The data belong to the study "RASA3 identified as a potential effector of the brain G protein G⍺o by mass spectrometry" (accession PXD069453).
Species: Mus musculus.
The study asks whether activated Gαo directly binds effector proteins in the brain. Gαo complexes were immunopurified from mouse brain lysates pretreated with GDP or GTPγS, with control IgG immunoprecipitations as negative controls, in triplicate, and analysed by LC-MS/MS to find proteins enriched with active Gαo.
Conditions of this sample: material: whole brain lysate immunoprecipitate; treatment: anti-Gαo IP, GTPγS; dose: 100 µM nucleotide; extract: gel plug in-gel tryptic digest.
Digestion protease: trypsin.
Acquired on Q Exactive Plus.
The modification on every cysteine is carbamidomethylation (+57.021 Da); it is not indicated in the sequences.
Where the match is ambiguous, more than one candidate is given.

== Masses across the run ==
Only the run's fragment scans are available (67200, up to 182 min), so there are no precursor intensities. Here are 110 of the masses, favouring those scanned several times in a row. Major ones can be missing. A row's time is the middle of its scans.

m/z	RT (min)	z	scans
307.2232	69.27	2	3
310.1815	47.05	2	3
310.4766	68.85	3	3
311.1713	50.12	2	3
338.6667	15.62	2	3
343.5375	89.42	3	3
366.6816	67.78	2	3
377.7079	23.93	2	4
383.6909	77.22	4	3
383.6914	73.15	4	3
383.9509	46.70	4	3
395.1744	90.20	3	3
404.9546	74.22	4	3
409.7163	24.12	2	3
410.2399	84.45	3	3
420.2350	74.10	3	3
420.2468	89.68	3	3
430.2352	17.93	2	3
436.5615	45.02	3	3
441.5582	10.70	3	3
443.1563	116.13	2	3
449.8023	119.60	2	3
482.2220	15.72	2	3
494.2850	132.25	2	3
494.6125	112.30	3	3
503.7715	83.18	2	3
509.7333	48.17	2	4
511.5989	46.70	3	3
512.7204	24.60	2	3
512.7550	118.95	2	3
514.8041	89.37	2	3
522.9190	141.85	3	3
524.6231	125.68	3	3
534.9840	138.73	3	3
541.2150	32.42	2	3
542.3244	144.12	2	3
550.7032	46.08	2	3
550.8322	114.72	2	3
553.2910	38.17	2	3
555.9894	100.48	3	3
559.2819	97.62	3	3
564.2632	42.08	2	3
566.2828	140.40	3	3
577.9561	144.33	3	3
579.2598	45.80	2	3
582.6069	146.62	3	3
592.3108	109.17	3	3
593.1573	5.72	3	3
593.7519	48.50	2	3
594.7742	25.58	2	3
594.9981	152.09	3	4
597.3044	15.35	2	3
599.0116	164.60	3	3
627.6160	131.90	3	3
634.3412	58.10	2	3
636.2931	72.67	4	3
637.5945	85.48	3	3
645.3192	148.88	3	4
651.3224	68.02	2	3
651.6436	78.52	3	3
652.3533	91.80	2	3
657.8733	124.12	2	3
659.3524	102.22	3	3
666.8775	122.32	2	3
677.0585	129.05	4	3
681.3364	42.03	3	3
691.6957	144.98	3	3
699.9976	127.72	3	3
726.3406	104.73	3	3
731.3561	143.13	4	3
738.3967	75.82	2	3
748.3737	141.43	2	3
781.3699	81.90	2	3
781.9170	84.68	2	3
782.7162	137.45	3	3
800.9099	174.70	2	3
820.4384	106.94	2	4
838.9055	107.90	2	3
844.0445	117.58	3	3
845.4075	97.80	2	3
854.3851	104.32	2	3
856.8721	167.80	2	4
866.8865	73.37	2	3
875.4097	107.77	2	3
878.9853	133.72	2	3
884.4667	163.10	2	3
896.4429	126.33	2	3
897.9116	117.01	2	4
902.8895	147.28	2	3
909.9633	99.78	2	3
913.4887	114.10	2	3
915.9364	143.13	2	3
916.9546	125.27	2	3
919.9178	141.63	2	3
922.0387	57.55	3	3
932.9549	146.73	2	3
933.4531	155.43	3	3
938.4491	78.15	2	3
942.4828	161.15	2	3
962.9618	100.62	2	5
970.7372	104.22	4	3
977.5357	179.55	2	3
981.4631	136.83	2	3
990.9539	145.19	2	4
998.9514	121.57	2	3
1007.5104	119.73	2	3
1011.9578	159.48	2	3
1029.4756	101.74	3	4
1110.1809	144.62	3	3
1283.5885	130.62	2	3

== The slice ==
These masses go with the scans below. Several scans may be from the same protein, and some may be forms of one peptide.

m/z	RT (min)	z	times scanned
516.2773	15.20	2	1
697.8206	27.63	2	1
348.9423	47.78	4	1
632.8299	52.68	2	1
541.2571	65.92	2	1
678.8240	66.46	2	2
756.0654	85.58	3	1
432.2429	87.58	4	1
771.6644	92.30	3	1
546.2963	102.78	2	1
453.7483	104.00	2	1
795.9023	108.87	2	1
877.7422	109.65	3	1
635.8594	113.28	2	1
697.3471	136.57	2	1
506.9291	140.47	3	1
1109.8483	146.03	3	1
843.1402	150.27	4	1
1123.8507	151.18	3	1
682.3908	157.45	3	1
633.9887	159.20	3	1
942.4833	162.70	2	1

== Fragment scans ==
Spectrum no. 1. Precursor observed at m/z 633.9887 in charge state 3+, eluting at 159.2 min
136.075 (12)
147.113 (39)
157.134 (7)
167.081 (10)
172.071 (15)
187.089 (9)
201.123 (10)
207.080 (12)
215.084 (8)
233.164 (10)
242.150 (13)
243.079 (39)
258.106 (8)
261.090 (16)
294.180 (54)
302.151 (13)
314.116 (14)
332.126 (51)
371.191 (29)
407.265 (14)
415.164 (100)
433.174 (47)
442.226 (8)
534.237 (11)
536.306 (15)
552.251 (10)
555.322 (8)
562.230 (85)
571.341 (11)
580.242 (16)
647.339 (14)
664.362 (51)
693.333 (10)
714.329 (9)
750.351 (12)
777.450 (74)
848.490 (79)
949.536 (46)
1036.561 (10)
Best hit: [Delta:H(2)C(2)]-M[Oxidation]SATFIGNSTAIQELFK, good
From: Tubulin beta-2A chain (Tubb2a, Q7TMM9) (or a close relative)
Assigned peaks: y1 (147.113), GN internal (172.071), IQ internal (242.150), b2-H2O (243.079), QE internal (258.106), b2 (261.090), y2 (294.180), b3-H2O (314.116), b3 (332.126), IQE internal (371.191), y3 (407.265), b4-H2O (415.164), b4 (433.174), AIQE internal (442.226), y4 (536.306), a5 (552.251), b5-H2O (562.230), b5 (580.242), y5-NH3 (647.339), y5 (664.362), b6 (693.333), b7 (750.351), y6 (777.450), y7 (848.490), y8 (949.536), y9 (1036.561)

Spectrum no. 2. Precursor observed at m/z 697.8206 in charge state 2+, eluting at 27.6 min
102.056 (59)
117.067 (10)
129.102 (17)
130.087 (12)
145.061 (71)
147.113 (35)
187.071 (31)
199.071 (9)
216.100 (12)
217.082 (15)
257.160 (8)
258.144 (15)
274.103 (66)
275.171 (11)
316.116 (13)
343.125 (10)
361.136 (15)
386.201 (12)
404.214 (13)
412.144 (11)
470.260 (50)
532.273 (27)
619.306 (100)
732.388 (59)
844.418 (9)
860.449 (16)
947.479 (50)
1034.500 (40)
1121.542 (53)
Best hit: SGESSSQLSQEQK, firm
From: Protein phosphatase 1 regulatory subunit 21 (Ppp1r21, Q3TDD9)
Assigned peaks: imm. E (102.056), a2 (117.067), y1-H2O (129.102), y1-NH3 (130.087), b2 (145.061), y1 (147.113), GE internal (187.071), ES-H2O internal (199.071), SQ internal (216.100), ES internal (217.082), y2-H2O (257.160), y2-NH3 (258.144), b3 (274.103), y2 (275.171), b4-H2O (343.125), b4 (361.136), y3-H2O (386.201), y3 (404.214), y4 (532.273), y5 (619.306), y6 (732.388), y7 (860.449), y8 (947.479), y10 (1121.542)

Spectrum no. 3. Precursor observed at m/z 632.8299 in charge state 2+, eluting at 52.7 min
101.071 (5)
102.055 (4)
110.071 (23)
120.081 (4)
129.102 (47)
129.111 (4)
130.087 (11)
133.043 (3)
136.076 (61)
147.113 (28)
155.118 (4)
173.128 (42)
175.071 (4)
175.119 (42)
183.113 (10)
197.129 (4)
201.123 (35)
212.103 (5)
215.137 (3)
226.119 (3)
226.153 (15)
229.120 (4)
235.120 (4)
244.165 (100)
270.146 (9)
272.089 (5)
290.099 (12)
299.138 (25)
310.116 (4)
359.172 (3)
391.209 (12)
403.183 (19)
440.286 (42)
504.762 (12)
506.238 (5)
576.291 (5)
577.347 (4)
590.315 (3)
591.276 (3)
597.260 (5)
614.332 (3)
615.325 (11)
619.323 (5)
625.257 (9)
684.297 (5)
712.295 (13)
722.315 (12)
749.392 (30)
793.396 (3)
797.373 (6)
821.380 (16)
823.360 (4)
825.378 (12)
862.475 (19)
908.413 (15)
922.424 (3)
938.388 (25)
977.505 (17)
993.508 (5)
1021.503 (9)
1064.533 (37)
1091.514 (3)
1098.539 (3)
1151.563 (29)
Best hit: ISSDLDGHPVPK, firm
From: Transketolase (Tkt, P40142)
Assigned peaks: imm. H (110.071), y1-H2O (129.102), y1-NH3 (130.087), y1 (147.113), a2 (173.128), SS internal (175.071), b2-H2O (183.113), PV internal (197.129), b2 (201.123), y2-H2O (226.153), DL internal (229.120), HP internal (235.120), y2 (244.165), b3-H2O (270.146), SSD-H2O internal (272.089), SSD internal (290.099), DGH internal (310.116), GHPV internal (391.209), b4 (403.183), y4 (440.286), y11++ (576.291), y5 (577.347), y7 (749.392), a8 (797.373), b8 (825.378), y8 (862.475), b9 (922.424), y9 (977.505), b10 (1021.503), y10 (1064.533), y11 (1151.563)

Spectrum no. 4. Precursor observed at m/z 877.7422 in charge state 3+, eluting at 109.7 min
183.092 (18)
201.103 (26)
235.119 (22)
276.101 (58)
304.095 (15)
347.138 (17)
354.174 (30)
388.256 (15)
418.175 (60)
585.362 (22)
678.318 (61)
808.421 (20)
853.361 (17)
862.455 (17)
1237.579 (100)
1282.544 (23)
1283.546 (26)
Best hit: AGM[Oxidation]AAIADPHSQLDPNSMYQELQK, good
From: Long-chain fatty acid transport protein 1 (Slc27a1, Q60714)
Assigned peaks: PH internal (235.119), b3 (276.101), b4 (347.138), b5-CH4SO (354.174), y3 (388.256), b5 (418.175), PHSQLD internal (678.318), y6 (808.421), y10 (1237.579)

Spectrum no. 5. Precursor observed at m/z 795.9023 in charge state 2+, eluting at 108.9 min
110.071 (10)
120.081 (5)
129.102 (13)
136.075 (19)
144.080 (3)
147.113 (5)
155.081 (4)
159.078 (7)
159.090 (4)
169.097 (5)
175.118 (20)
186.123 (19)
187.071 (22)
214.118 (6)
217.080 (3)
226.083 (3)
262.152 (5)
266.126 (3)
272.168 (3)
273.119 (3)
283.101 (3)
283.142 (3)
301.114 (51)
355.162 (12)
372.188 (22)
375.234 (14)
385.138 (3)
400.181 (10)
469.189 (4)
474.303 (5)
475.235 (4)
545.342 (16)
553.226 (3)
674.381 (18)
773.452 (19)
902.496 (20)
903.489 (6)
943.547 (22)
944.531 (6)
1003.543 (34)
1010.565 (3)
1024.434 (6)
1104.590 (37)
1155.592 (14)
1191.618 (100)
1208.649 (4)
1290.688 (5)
Best hit: GENVSTTEVEAVLSR, firm
From: Long-chain fatty acid transport protein 1 (Slc27a1, Q60714)
Assigned peaks: a2 (159.078), y1 (175.118), NV-CO internal (186.123), b2 (187.071), NV internal (214.118), y2 (262.152), a3 (273.119), b3-H2O (283.101), b3 (301.114), a4 (372.188), y3 (375.234), b4 (400.181), y4 (474.303), y5 (545.342), y6 (674.381), y7 (773.452), y8 (902.496), y9 (1003.543), y10 (1104.590), y11 (1191.618), y12 (1290.688)

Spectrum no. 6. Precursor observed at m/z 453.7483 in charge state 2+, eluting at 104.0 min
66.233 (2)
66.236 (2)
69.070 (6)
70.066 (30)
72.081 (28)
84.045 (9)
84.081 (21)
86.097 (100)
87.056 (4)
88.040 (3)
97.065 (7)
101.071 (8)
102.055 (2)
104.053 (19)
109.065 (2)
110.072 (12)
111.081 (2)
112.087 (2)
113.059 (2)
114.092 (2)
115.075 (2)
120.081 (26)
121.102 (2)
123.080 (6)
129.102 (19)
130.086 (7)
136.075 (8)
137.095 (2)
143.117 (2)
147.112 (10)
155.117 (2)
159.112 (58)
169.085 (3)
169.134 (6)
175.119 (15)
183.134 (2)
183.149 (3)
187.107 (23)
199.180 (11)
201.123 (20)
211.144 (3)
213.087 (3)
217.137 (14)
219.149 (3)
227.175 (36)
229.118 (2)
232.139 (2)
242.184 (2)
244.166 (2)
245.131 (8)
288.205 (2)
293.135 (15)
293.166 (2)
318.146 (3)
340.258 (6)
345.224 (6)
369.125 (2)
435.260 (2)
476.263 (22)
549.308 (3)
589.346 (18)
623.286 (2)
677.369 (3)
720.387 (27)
Best hit: SVMLMLGR, firm
From: RAB11-binding protein RELCH (Relch, Q148V7)
Assigned peaks: imm. V (72.081), imm. L/I (86.097), imm. M (104.053), imm. R-NH3 (112.087), a2 (159.112), y1 (175.119), b2 (187.107), ML-CO internal (217.137), y2 (232.139), ML internal (245.131), b3 (318.146), y3 (345.224), y4 (476.263), y5 (589.346), y6 (720.387)

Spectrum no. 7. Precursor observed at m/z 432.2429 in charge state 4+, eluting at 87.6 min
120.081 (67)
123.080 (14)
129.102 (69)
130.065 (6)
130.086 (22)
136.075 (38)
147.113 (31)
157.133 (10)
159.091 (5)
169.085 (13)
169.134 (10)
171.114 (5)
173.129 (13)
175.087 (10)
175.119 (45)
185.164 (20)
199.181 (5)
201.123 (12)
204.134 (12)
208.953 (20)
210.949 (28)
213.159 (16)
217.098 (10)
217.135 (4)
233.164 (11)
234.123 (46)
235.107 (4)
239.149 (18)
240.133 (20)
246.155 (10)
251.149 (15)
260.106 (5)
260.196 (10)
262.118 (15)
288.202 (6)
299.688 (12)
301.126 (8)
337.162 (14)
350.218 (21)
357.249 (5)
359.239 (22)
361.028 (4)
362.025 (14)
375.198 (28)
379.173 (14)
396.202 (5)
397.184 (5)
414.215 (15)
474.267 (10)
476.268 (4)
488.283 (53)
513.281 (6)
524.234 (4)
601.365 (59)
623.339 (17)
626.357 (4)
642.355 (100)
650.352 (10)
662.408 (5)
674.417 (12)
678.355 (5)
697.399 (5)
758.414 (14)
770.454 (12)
Best hit: VLHYLAMQKPADLAR, firm
From: Rab3 GTPase-activating protein catalytic subunit (Rab3gap1, Q80UJ7)
Assigned peaks: imm. Y (136.075), y1 (175.119), a2 (185.164), b2 (213.159), y2 (246.155), b3 (350.218), y3 (359.239), LHY internal (414.215), y4 (474.267), b4 (513.281), y6 (642.355), b6 (697.399), y7 (770.454)

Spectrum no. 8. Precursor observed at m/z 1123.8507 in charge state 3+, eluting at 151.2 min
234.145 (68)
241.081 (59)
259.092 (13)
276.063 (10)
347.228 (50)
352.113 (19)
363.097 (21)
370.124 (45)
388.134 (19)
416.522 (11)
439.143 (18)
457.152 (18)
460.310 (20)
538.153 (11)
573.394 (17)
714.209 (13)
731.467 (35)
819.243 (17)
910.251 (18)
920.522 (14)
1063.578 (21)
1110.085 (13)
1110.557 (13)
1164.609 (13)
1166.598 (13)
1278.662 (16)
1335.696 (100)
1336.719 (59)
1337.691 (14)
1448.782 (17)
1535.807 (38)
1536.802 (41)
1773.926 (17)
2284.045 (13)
Best hit: [Acetyl]-ESESCDCLQGFQLTHSLGGGTGSGMGTLLISK, good
From: Tubulin beta-2A chain (Tubb2a, Q7TMM9) (or a close relative)
Assigned peaks: y2 (234.145), b2-H2O (241.081), b2 (259.092), CD internal (276.063), y3 (347.228), SCD internal (363.097), b3-H2O (370.124), b3 (388.134), b4-H2O (457.152), y4 (460.310), y5 (573.394), y7 (731.467), b7 (910.251), y11 (1063.578), y23++ (1110.085), y12 (1164.609), y14 (1278.662), y15 (1335.696), y16 (1448.782), y17 (1535.807), y17 isotope (1536.802), y19 (1773.926)

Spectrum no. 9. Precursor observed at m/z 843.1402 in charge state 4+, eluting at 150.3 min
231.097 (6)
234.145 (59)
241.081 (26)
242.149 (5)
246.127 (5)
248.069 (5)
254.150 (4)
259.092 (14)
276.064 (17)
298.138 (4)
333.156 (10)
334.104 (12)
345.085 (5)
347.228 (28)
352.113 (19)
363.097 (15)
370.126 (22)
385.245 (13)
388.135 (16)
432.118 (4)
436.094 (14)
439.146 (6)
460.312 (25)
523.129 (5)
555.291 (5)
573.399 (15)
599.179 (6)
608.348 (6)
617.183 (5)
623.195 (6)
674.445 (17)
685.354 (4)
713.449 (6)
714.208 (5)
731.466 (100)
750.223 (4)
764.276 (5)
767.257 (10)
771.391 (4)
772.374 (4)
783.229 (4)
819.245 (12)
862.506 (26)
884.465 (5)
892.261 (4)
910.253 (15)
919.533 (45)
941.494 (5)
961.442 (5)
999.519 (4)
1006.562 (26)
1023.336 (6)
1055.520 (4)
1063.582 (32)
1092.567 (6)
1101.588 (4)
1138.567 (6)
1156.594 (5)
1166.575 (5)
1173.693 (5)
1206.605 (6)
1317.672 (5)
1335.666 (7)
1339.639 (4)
Best hit: [Acetyl]-ESESCDCLQGFQLTHSLGGGTGSGMGTLLISK, tentative
From: Tubulin beta-2A chain (Tubb2a, Q7TMM9) (or a close relative), if the peptide is right
Assigned peaks: a2 (231.097), y2 (234.145), b2-H2O (241.081), LQ internal (242.149), SC internal (248.069), b2 (259.092), CD internal (276.064), QGF internal (333.156), SCD-H2O internal (345.085), y3 (347.228), SCD internal (363.097), b3-H2O (370.126), GTLL internal (385.245), b3 (388.135), CDC internal (436.094), y4 (460.312), SCDC internal (523.129), y5 (573.399), b5-H2O (617.183), y6 (674.445), y7-H2O (713.449), y7 (731.466), b6 (750.223), y8 (862.506), b7 (910.253), y9 (919.533), y21-NH3++ (999.519), y10 (1006.562), b8 (1023.336), y11 (1063.582), y15-H2O (1317.672)

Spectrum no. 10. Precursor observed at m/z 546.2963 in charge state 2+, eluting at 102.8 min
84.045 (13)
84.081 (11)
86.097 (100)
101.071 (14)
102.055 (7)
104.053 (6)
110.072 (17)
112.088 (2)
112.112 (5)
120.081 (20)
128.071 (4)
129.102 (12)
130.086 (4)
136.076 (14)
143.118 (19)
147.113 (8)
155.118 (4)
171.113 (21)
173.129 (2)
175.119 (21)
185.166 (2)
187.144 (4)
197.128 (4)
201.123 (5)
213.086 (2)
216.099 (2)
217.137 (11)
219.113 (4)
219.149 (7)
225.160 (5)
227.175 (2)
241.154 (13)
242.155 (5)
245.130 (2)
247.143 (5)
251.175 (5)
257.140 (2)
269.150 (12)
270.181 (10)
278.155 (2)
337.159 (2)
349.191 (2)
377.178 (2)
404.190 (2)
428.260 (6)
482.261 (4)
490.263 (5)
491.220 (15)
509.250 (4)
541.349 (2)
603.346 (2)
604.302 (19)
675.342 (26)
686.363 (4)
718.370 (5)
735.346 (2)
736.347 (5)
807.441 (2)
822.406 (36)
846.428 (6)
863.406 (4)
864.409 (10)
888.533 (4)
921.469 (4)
Best hit: GLVFAISNDR, firm
From: Serine/threonine-protein kinase DCLK2 (Dclk2, Q6PGN3)
Assigned peaks: imm. L/I (86.097), imm. R-NH3 (112.088), imm. F (120.081), a2 (143.118), b2 (171.113), IS-CO internal (173.129), y1 (175.119), IS internal (201.123), FA internal (219.113), VF-CO internal (219.149), VF internal (247.143), b3 (270.181), y3 (404.190), y4 (491.220), y5 (604.302), y6 (675.342), y7 (822.406)

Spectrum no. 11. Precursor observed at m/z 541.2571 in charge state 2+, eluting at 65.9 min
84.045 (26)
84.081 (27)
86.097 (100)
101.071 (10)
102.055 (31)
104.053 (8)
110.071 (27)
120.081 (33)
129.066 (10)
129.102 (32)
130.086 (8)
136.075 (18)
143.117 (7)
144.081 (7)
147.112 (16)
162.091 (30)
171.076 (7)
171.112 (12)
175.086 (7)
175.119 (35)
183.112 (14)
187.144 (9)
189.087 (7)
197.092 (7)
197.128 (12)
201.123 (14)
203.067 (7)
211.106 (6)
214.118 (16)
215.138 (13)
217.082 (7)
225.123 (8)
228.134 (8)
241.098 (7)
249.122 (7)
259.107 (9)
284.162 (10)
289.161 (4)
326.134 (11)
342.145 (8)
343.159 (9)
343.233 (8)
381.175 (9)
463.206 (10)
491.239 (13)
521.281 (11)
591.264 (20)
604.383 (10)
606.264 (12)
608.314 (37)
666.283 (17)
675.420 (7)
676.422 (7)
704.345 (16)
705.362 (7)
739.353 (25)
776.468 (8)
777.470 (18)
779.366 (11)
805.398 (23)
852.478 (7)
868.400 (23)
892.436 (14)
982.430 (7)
Best hit: VNEMSAFQR, firm
From: Fatty acid CoA ligase Acsl3 (Acsl3, Q9CZW4)
Assigned peaks: imm. E-H2O (84.045), imm. Q (101.071), imm. E (102.055), imm. M (104.053), imm. F (120.081), y1 (175.119), b2-NH3 (197.092), b2 (214.118), b3-NH3 (326.134), b3 (343.159), y4 (521.281), y5 (608.314), y6 (739.353), y7 (868.400), y8 (982.430)

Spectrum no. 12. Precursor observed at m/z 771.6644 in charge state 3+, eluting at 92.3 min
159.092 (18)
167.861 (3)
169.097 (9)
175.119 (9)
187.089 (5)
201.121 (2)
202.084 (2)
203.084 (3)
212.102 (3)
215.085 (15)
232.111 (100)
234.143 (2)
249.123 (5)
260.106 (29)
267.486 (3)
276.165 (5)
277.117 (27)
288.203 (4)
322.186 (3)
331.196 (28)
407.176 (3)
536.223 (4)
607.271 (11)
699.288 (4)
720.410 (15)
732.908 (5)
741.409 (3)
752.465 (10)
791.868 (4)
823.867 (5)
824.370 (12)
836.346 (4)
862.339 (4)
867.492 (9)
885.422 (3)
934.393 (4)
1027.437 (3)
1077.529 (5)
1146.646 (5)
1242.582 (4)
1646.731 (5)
Best hit: CVFEMPNENDKLNDM[Oxidation]EPSK, firm
From: Vesicle-associated membrane protein-associated protein A (Vapa, Q9WV55)
Assigned peaks: PN internal (212.102), a2 (232.111), y2 (234.143), FE-CO internal (249.123), b2 (260.106), FE internal (277.117), y3 (331.196), b3 (407.176), b4 (536.223), y5 (607.271), y14-CH4SO++ (791.868), y14++ (823.867), y7 (836.346), y17++ (1027.437), y9 (1077.529), y14 (1646.731)

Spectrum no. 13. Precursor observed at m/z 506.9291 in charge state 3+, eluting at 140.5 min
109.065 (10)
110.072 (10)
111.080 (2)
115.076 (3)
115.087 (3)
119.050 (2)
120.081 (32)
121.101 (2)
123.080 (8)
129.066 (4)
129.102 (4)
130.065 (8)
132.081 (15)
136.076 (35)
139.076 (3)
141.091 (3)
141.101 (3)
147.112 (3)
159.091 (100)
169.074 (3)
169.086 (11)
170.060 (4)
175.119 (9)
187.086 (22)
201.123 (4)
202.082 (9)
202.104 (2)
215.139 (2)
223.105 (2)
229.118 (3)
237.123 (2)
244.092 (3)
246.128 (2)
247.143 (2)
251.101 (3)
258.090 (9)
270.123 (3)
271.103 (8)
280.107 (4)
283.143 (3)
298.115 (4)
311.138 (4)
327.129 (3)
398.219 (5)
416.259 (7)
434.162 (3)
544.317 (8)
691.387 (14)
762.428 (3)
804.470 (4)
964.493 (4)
Best hit: AGDTIPCIFQAVAR, firm
From: Long-chain fatty acid transport protein 1 (Slc27a1, Q60714)
Assigned peaks: imm. F (120.081), b2 (129.066), y1 (175.119), b3 (244.092), b4-H2O (327.129), y4 (416.259), y5 (544.317), y6 (691.387), y7 (804.470), y8 (964.493)

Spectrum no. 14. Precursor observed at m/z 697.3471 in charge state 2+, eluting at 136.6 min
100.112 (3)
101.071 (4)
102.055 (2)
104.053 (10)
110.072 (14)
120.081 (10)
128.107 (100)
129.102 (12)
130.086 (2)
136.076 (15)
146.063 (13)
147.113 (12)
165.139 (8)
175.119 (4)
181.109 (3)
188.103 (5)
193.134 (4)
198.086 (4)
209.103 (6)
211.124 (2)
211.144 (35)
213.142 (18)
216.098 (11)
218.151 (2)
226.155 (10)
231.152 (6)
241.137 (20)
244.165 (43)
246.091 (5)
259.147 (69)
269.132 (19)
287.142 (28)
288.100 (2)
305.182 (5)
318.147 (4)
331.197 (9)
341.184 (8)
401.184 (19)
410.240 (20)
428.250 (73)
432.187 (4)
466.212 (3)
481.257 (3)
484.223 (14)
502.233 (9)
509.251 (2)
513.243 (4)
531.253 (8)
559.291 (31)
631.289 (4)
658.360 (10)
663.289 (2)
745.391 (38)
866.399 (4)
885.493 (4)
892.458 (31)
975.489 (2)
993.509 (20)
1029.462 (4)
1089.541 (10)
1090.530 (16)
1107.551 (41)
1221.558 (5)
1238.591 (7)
Best hit: [Acetyl]-IMNTFSVMPSPK, good
From: Tubulin beta-2A chain (Tubb2a, Q7TMM9) (or a close relative)
Assigned peaks: imm. M (104.053), imm. F (120.081), a1 (128.107), y1-H2O (129.102), y1-NH3 (130.086), y1 (147.113), NT-CO internal (188.103), NT-H2O internal (198.086), NT internal (216.098), y2-H2O (226.155), y2 (244.165), MN internal (246.091), a2 (259.147), b2-H2O (269.132), b2 (287.142), SVM internal (318.147), y3 (331.197), b3 (401.184), y4-H2O (410.240), y4 (428.250), b4-H2O (484.223), b4 (502.233), y5 (559.291), b5-H2O (631.289), y6 (658.360), y7 (745.391), y8 (892.458), y9-H2O (975.489), y9 (993.509), y10-H2O (1089.541), y10-NH3 (1090.530), y10 (1107.551), y11-NH3 (1221.558), y11 (1238.591)

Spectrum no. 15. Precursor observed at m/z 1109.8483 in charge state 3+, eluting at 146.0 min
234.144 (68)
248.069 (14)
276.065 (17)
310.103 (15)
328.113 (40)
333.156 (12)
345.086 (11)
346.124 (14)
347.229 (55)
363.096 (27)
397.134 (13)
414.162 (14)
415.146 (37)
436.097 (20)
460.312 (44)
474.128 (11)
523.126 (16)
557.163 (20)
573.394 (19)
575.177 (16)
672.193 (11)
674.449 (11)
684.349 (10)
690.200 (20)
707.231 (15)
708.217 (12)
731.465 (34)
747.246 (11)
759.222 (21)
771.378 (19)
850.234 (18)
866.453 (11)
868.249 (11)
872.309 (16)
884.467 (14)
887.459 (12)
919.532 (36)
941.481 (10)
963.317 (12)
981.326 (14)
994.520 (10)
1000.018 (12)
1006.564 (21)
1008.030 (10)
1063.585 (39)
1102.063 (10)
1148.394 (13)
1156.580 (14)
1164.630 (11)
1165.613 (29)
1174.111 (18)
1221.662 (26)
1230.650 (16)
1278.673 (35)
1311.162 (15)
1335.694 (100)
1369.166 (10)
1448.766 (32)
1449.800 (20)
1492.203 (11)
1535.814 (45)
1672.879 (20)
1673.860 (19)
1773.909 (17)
Compared with scan 8, this peptide measures about 42.01 Da lighter. Shared peaks include that scan's y7, y11, y12, y14, y15, y16, y17 and y19. Shifted by that mass: that scan's b3 to 346.124, b7 to 868.249.
Best hit: ESESCDCLQGFQLTHSLGGGTGSGMGTLLISK, firm
From: Tubulin beta-2A chain (Tubb2a, Q7TMM9) (or a close relative)
Assigned peaks: y2 (234.144), SC internal (248.069), CD internal (276.065), b3-H2O (328.113), QGF internal (333.156), SCD-H2O internal (345.086), b3 (346.124), y3 (347.229), SCD internal (363.096), b4-H2O (415.146), CDC internal (436.097), y4 (460.312), SCDC internal (523.126), y5 (573.394), b5-H2O (575.177), y6 (674.449), b6-H2O (690.200), b6 (708.217), y7 (731.465), b7-H2O (850.234), b7 (868.249), y19++ (887.459), y9 (919.532), b8-H2O (963.317), b8 (981.326), y10 (1006.564), y21++ (1008.030), y11 (1063.585), b10-H2O (1148.394), y12 (1164.630), y24-NH3++ (1165.613), y24++ (1174.111), y13 (1221.662), y25++ (1230.650), y14 (1278.673), y15 (1335.694), y16 (1448.766), y17 (1535.814), y18 (1672.879), y19 (1773.909)

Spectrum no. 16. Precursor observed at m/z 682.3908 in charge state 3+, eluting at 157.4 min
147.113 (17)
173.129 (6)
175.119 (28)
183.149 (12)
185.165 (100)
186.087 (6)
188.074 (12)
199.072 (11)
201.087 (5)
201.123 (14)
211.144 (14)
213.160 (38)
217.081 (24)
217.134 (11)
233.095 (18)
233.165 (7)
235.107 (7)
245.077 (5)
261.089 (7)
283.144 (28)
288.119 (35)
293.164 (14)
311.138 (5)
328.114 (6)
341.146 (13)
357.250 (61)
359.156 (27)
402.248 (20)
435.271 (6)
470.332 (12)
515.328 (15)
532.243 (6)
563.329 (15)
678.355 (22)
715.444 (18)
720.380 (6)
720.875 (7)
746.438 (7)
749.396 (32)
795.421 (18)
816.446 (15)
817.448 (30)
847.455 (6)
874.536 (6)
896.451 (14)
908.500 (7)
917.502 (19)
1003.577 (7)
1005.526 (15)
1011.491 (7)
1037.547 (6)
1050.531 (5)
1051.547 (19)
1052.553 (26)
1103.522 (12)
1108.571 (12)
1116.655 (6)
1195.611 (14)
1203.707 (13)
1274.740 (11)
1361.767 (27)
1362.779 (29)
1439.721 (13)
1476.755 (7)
Best hit: VLSEAAISASLEKFEIPLK, firm
From: Fatty acid CoA ligase Acsl3 (Acsl3, Q9CZW4)
Assigned peaks: y1 (147.113), a2 (185.165), b2 (213.160), SEA internal (288.119), y3 (357.250), SEAA internal (359.156), y4 (470.332), y6 (746.438), y7 (874.536), y17-NH3++ (908.500), y8 (1003.577), y9 (1116.655), y10 (1203.707), y11 (1274.740), y12 (1361.767), y12 isotope (1362.779)

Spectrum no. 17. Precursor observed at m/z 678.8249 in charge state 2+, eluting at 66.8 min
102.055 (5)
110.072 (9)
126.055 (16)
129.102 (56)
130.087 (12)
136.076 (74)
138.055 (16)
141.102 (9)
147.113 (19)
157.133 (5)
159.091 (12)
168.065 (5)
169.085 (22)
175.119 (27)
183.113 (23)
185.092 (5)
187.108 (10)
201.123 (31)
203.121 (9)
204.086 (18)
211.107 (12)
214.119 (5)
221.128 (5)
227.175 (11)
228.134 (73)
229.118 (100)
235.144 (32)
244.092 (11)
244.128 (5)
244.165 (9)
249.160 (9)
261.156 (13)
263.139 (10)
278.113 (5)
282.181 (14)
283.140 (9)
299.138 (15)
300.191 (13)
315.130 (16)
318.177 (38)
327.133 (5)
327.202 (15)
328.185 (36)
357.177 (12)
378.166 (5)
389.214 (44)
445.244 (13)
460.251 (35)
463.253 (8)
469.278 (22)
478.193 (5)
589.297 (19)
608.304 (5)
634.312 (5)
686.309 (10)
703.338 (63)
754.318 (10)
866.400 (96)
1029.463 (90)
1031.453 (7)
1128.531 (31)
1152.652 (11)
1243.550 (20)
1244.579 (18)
Best hit: IN[Deamidated]VYYNEAAGNK, firm
From: Tubulin beta-2A chain (Tubb2a, Q7TMM9)
Assigned peaks: imm. E (102.055), y1-H2O (129.102), y1-NH3 (130.087), imm. Y (136.076), y1 (147.113), a2 (201.123), b2-H2O (211.107), b2 (229.118), VY-CO internal (235.144), NE internal (244.092), y2-NH3 (244.128), y2 (261.156), VY internal (263.139), YN internal (278.113), YY-CO internal (299.138), a3 (300.191), NEA internal (315.130), y3 (318.177), YY internal (327.133), b3 (328.185), N[Deamidated]VY internal (378.166), y4 (389.214), y5 (460.251), YNEA internal (478.193), y6 (589.297), y7-NH3 (686.309), y7 (703.338), y8 (866.400), y9 (1029.463), y10 (1128.531), y11 (1243.550)

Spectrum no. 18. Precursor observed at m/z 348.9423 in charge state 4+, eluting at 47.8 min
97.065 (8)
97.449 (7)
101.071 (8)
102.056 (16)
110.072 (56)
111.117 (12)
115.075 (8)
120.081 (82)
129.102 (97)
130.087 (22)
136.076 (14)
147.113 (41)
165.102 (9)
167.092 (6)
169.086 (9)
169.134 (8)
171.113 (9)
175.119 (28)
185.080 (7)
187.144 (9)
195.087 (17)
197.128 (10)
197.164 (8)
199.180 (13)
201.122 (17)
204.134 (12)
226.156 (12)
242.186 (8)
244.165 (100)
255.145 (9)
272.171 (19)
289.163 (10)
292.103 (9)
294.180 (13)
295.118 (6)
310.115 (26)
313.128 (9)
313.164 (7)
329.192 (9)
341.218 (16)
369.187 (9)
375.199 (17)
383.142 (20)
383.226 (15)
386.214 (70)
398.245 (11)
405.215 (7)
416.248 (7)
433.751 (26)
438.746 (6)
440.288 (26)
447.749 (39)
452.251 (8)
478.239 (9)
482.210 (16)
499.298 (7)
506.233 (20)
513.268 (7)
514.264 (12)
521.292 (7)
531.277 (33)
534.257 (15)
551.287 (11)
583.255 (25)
Against scan 3, the neutral mass is about 128.09 Da heavier. Shared peaks include scan 3's y1, y2 and y4. Moved by the same mass: scan 3's b4 to 531.277 (b5 here).
Best hit: KISSDLDGHPVPK, firm
From: Transketolase (Tkt, P40142)
Assigned peaks: imm. H (110.072), y1-H2O (129.102), y1-NH3 (130.087), y1 (147.113), y2-H2O (226.156), b2 (242.186), y2 (244.165), PVP internal (294.180), DGH internal (310.115), y7++ (375.199), b4 (416.248), y4 (440.288), b5-H2O (513.268), b5 (531.277)

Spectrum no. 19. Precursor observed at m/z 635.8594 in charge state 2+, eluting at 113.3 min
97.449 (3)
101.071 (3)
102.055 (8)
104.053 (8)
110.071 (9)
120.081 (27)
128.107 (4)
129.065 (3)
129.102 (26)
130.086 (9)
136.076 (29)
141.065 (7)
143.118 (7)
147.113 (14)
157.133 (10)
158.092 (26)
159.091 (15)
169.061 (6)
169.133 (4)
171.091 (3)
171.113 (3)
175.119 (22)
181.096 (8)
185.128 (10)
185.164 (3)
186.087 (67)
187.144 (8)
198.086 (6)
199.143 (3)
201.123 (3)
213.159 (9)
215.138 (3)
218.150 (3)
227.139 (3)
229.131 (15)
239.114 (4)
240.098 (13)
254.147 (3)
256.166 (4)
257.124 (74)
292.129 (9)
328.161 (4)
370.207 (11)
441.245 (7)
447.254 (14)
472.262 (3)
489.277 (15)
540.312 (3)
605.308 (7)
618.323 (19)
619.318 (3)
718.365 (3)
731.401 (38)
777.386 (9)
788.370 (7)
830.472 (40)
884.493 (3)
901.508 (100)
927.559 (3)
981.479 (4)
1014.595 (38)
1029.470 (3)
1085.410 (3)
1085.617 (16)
Best hit: NAAIAVLENTVR, firm
From: Coiled-coil domain-containing protein 92 (Ccdc92, Q8VDN4)
Assigned peaks: imm. E (102.055), AV-CO internal (143.118), AI-CO internal (157.133), a2 (158.092), b2-NH3 (169.061), AV internal (171.113), y1 (175.119), AI internal (185.128), VL-CO internal (185.164), b2 (186.087), TV internal (201.123), VL internal (213.159), a3 (229.131), b3-H2O (239.114), b3-NH3 (240.098), AAI internal (256.166), b3 (257.124), b4 (370.207), b5 (441.245), y4 (489.277), b6 (540.312), y5 (618.323), y6 (731.401), y7 (830.472), y8 (901.508), y9 (1014.595)

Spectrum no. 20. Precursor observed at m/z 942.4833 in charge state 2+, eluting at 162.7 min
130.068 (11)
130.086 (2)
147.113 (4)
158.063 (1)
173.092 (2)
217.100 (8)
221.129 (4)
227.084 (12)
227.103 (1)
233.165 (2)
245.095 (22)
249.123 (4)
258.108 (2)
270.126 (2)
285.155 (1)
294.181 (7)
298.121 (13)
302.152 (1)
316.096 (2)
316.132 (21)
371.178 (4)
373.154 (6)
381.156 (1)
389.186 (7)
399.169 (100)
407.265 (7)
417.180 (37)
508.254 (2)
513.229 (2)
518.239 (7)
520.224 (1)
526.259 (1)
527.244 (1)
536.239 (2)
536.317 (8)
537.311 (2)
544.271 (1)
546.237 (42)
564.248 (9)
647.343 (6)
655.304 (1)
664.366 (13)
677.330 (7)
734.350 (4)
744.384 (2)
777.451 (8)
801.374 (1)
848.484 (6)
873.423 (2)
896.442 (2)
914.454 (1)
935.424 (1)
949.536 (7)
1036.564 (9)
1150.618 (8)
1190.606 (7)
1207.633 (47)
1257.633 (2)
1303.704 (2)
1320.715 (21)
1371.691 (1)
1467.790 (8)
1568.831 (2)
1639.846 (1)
Relative to scan 1, this peptide measures about 15.99 Da lighter. Shared peaks include that scan's y1, y2, y3, y5, y6, y7, y8 and y9. Moved by the same mass: that scan's b2 to 245.095, b3 to 316.132, b4 to 417.180, b5 to 564.248, b6 to 677.330.
Best hit: [Delta:H(2)C(2)]-MSATFIGNSTAIQELFK, good
From: Tubulin beta-2A chain (Tubb2a, Q7TMM9) (or a close relative)
Assigned peaks: a1 (130.068), y1-NH3 (130.086), y1 (147.113), b1 (158.063), AT internal (173.092), a2 (217.100), TF-CO internal (221.129), b2-H2O (227.084), b2 (245.095), TF internal (249.123), QE internal (258.108), IGN internal (285.155), y2 (294.181), b3-H2O (298.121), b3 (316.132), a4 (389.186), b4-H2O (399.169), y3 (407.265), b4 (417.180), b5-H2O (546.237), b5 (564.248), y5-NH3 (647.343), y5 (664.366), b6 (677.330), b7 (734.350), y6 (777.451), y7 (848.484), b9 (935.424), y8 (949.536), y9 (1036.564), y10 (1150.618), y11-NH3 (1190.606), y11 (1207.633), y12 (1320.715), y13 (1467.790), y14 (1568.831)

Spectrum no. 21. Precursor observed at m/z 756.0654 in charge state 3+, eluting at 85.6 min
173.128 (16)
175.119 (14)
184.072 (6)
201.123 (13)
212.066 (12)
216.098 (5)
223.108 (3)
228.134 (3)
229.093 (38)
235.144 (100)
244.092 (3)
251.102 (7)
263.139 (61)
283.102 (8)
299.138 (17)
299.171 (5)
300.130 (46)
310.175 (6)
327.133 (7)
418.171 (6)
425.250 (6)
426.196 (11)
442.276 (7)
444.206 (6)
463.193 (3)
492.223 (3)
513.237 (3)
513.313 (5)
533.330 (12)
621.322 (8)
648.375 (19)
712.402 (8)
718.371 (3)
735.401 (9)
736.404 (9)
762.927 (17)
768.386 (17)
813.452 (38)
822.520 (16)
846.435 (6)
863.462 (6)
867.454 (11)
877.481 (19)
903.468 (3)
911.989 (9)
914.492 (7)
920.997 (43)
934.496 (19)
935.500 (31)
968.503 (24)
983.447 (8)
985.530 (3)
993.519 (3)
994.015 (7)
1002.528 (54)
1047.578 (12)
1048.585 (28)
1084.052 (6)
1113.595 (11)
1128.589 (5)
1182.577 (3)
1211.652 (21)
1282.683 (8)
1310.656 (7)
Best hit: VYYSQTTQTESRPLVAPGIR, firm
From: ATP-sensitive inward rectifier potassium channel 10 (Kcnj10, Q9JM63)
Assigned peaks: y1 (175.119), SQ internal (216.098), YS-CO internal (223.108), a2 (235.144), YS internal (251.102), b2 (263.139), YY-CO internal (299.138), YY internal (327.133), y4-NH3 (425.250), y4 (442.276), b4 (513.237), y5 (513.313), y10++ (533.330), y12++ (648.375), y13++ (712.402), y14++ (762.927), y15++ (813.452), y8 (822.520), y16++ (877.481), y17-H2O++ (911.989), y17++ (920.997), y18-H2O++ (993.519), y18-NH3++ (994.015), y18++ (1002.528), y19++ (1084.052)

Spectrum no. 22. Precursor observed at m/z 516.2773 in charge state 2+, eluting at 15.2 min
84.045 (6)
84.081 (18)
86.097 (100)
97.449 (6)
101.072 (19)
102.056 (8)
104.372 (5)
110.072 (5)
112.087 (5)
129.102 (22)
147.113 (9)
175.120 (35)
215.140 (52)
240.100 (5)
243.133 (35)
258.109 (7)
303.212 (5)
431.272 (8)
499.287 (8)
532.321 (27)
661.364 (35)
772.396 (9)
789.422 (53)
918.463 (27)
Best hit: IEQETQKR, firm
From: Rho-associated protein kinase 2 (Rock2, P70336)
Assigned peaks: imm. E-H2O (84.045), imm. K-NH3 (84.081), imm. L/I (86.097), imm. Q (101.072), imm. E (102.056), imm. R-NH3 (112.087), y1 (175.120), a2 (215.140), EQ-H2O internal (240.100), b2 (243.133), EQ internal (258.109), y2 (303.212), y3 (431.272), y4 (532.321), y5 (661.364), y6-NH3 (772.396), y6 (789.422), y7 (918.463)

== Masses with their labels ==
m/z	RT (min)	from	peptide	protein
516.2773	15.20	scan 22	IEQETQKR	Rock2
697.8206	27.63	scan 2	SGESSSQLSQEQK	Ppp1r21
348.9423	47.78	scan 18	KISSDLDGHPVPK	Tkt
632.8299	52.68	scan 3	ISSDLDGHPVPK	Tkt
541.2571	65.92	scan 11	VNEMSAFQR	Acsl3
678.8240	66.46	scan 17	IN[Deamidated]VYYNEAAGNK	Tubb2a
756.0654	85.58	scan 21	VYYSQTTQTESRPLVAPGIR	Kcnj10
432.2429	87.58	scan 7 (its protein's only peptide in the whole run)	VLHYLAMQKPADLAR	Rab3gap1 (rests on one peptide)
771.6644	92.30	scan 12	CVFEMPNENDKLNDM[Oxidation]EPSK	Vapa
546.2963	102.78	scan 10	GLVFAISNDR	Dclk2
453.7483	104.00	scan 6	SVMLMLGR	Relch
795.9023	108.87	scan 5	GENVSTTEVEAVLSR	Slc27a1
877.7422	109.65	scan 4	AGM[Oxidation]AAIADPHSQLDPNSMYQELQK	Slc27a1
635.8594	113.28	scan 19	NAAIAVLENTVR	Ccdc92
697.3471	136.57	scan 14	[Acetyl]-IMNTFSVMPSPK	Tubb2a (or a close relative)
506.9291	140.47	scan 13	AGDTIPCIFQAVAR	Slc27a1
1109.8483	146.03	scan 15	ESESCDCLQGFQLTHSLGGGTGSGMGTLLISK	Tubb2a (or a close relative)
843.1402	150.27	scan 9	[Acetyl]-ESESCDCLQGFQLTHSLGGGTGSGMGTLLISK (only a guess)	Tubb2a (or a close relative), if the peptide is right
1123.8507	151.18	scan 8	[Acetyl]-ESESCDCLQGFQLTHSLGGGTGSGMGTLLISK	Tubb2a (or a close relative)
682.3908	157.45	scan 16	VLSEAAISASLEKFEIPLK	Acsl3
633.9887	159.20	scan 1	[Delta:H(2)C(2)]-M[Oxidation]SATFIGNSTAIQELFK	Tubb2a (or a close relative)
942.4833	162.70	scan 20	[Delta:H(2)C(2)]-MSATFIGNSTAIQELFK	Tubb2a (or a close relative)

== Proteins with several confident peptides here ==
- Scans 1, 8, 14, 15, 17 and 20: 4 peptides of Tubulin beta-2A chain (Tubb2a, Q7TMM9). These scans cover residues 47-58, 123-154, 163-174 and 363-379 of its 445 residues. 3 of the peptides could also come from a close relative. Scan 9 may belong here too.
- Scans 3 and 18: 2 peptides of Transketolase (Tkt, P40142). These scans cover residues 102-114 of its 623 residues.
- Scans 4, 5 and 13: 3 peptides of Long-chain fatty acid transport protein 1 (Slc27a1, Q60714). These scans cover residues 74-87, 516-530 and 551-574 of its 646 residues.
- Scans 11 and 16: 2 peptides of Fatty acid CoA ligase Acsl3 (Acsl3, Q9CZW4). These scans cover residues 398-406 and 661-679 of its 720 residues.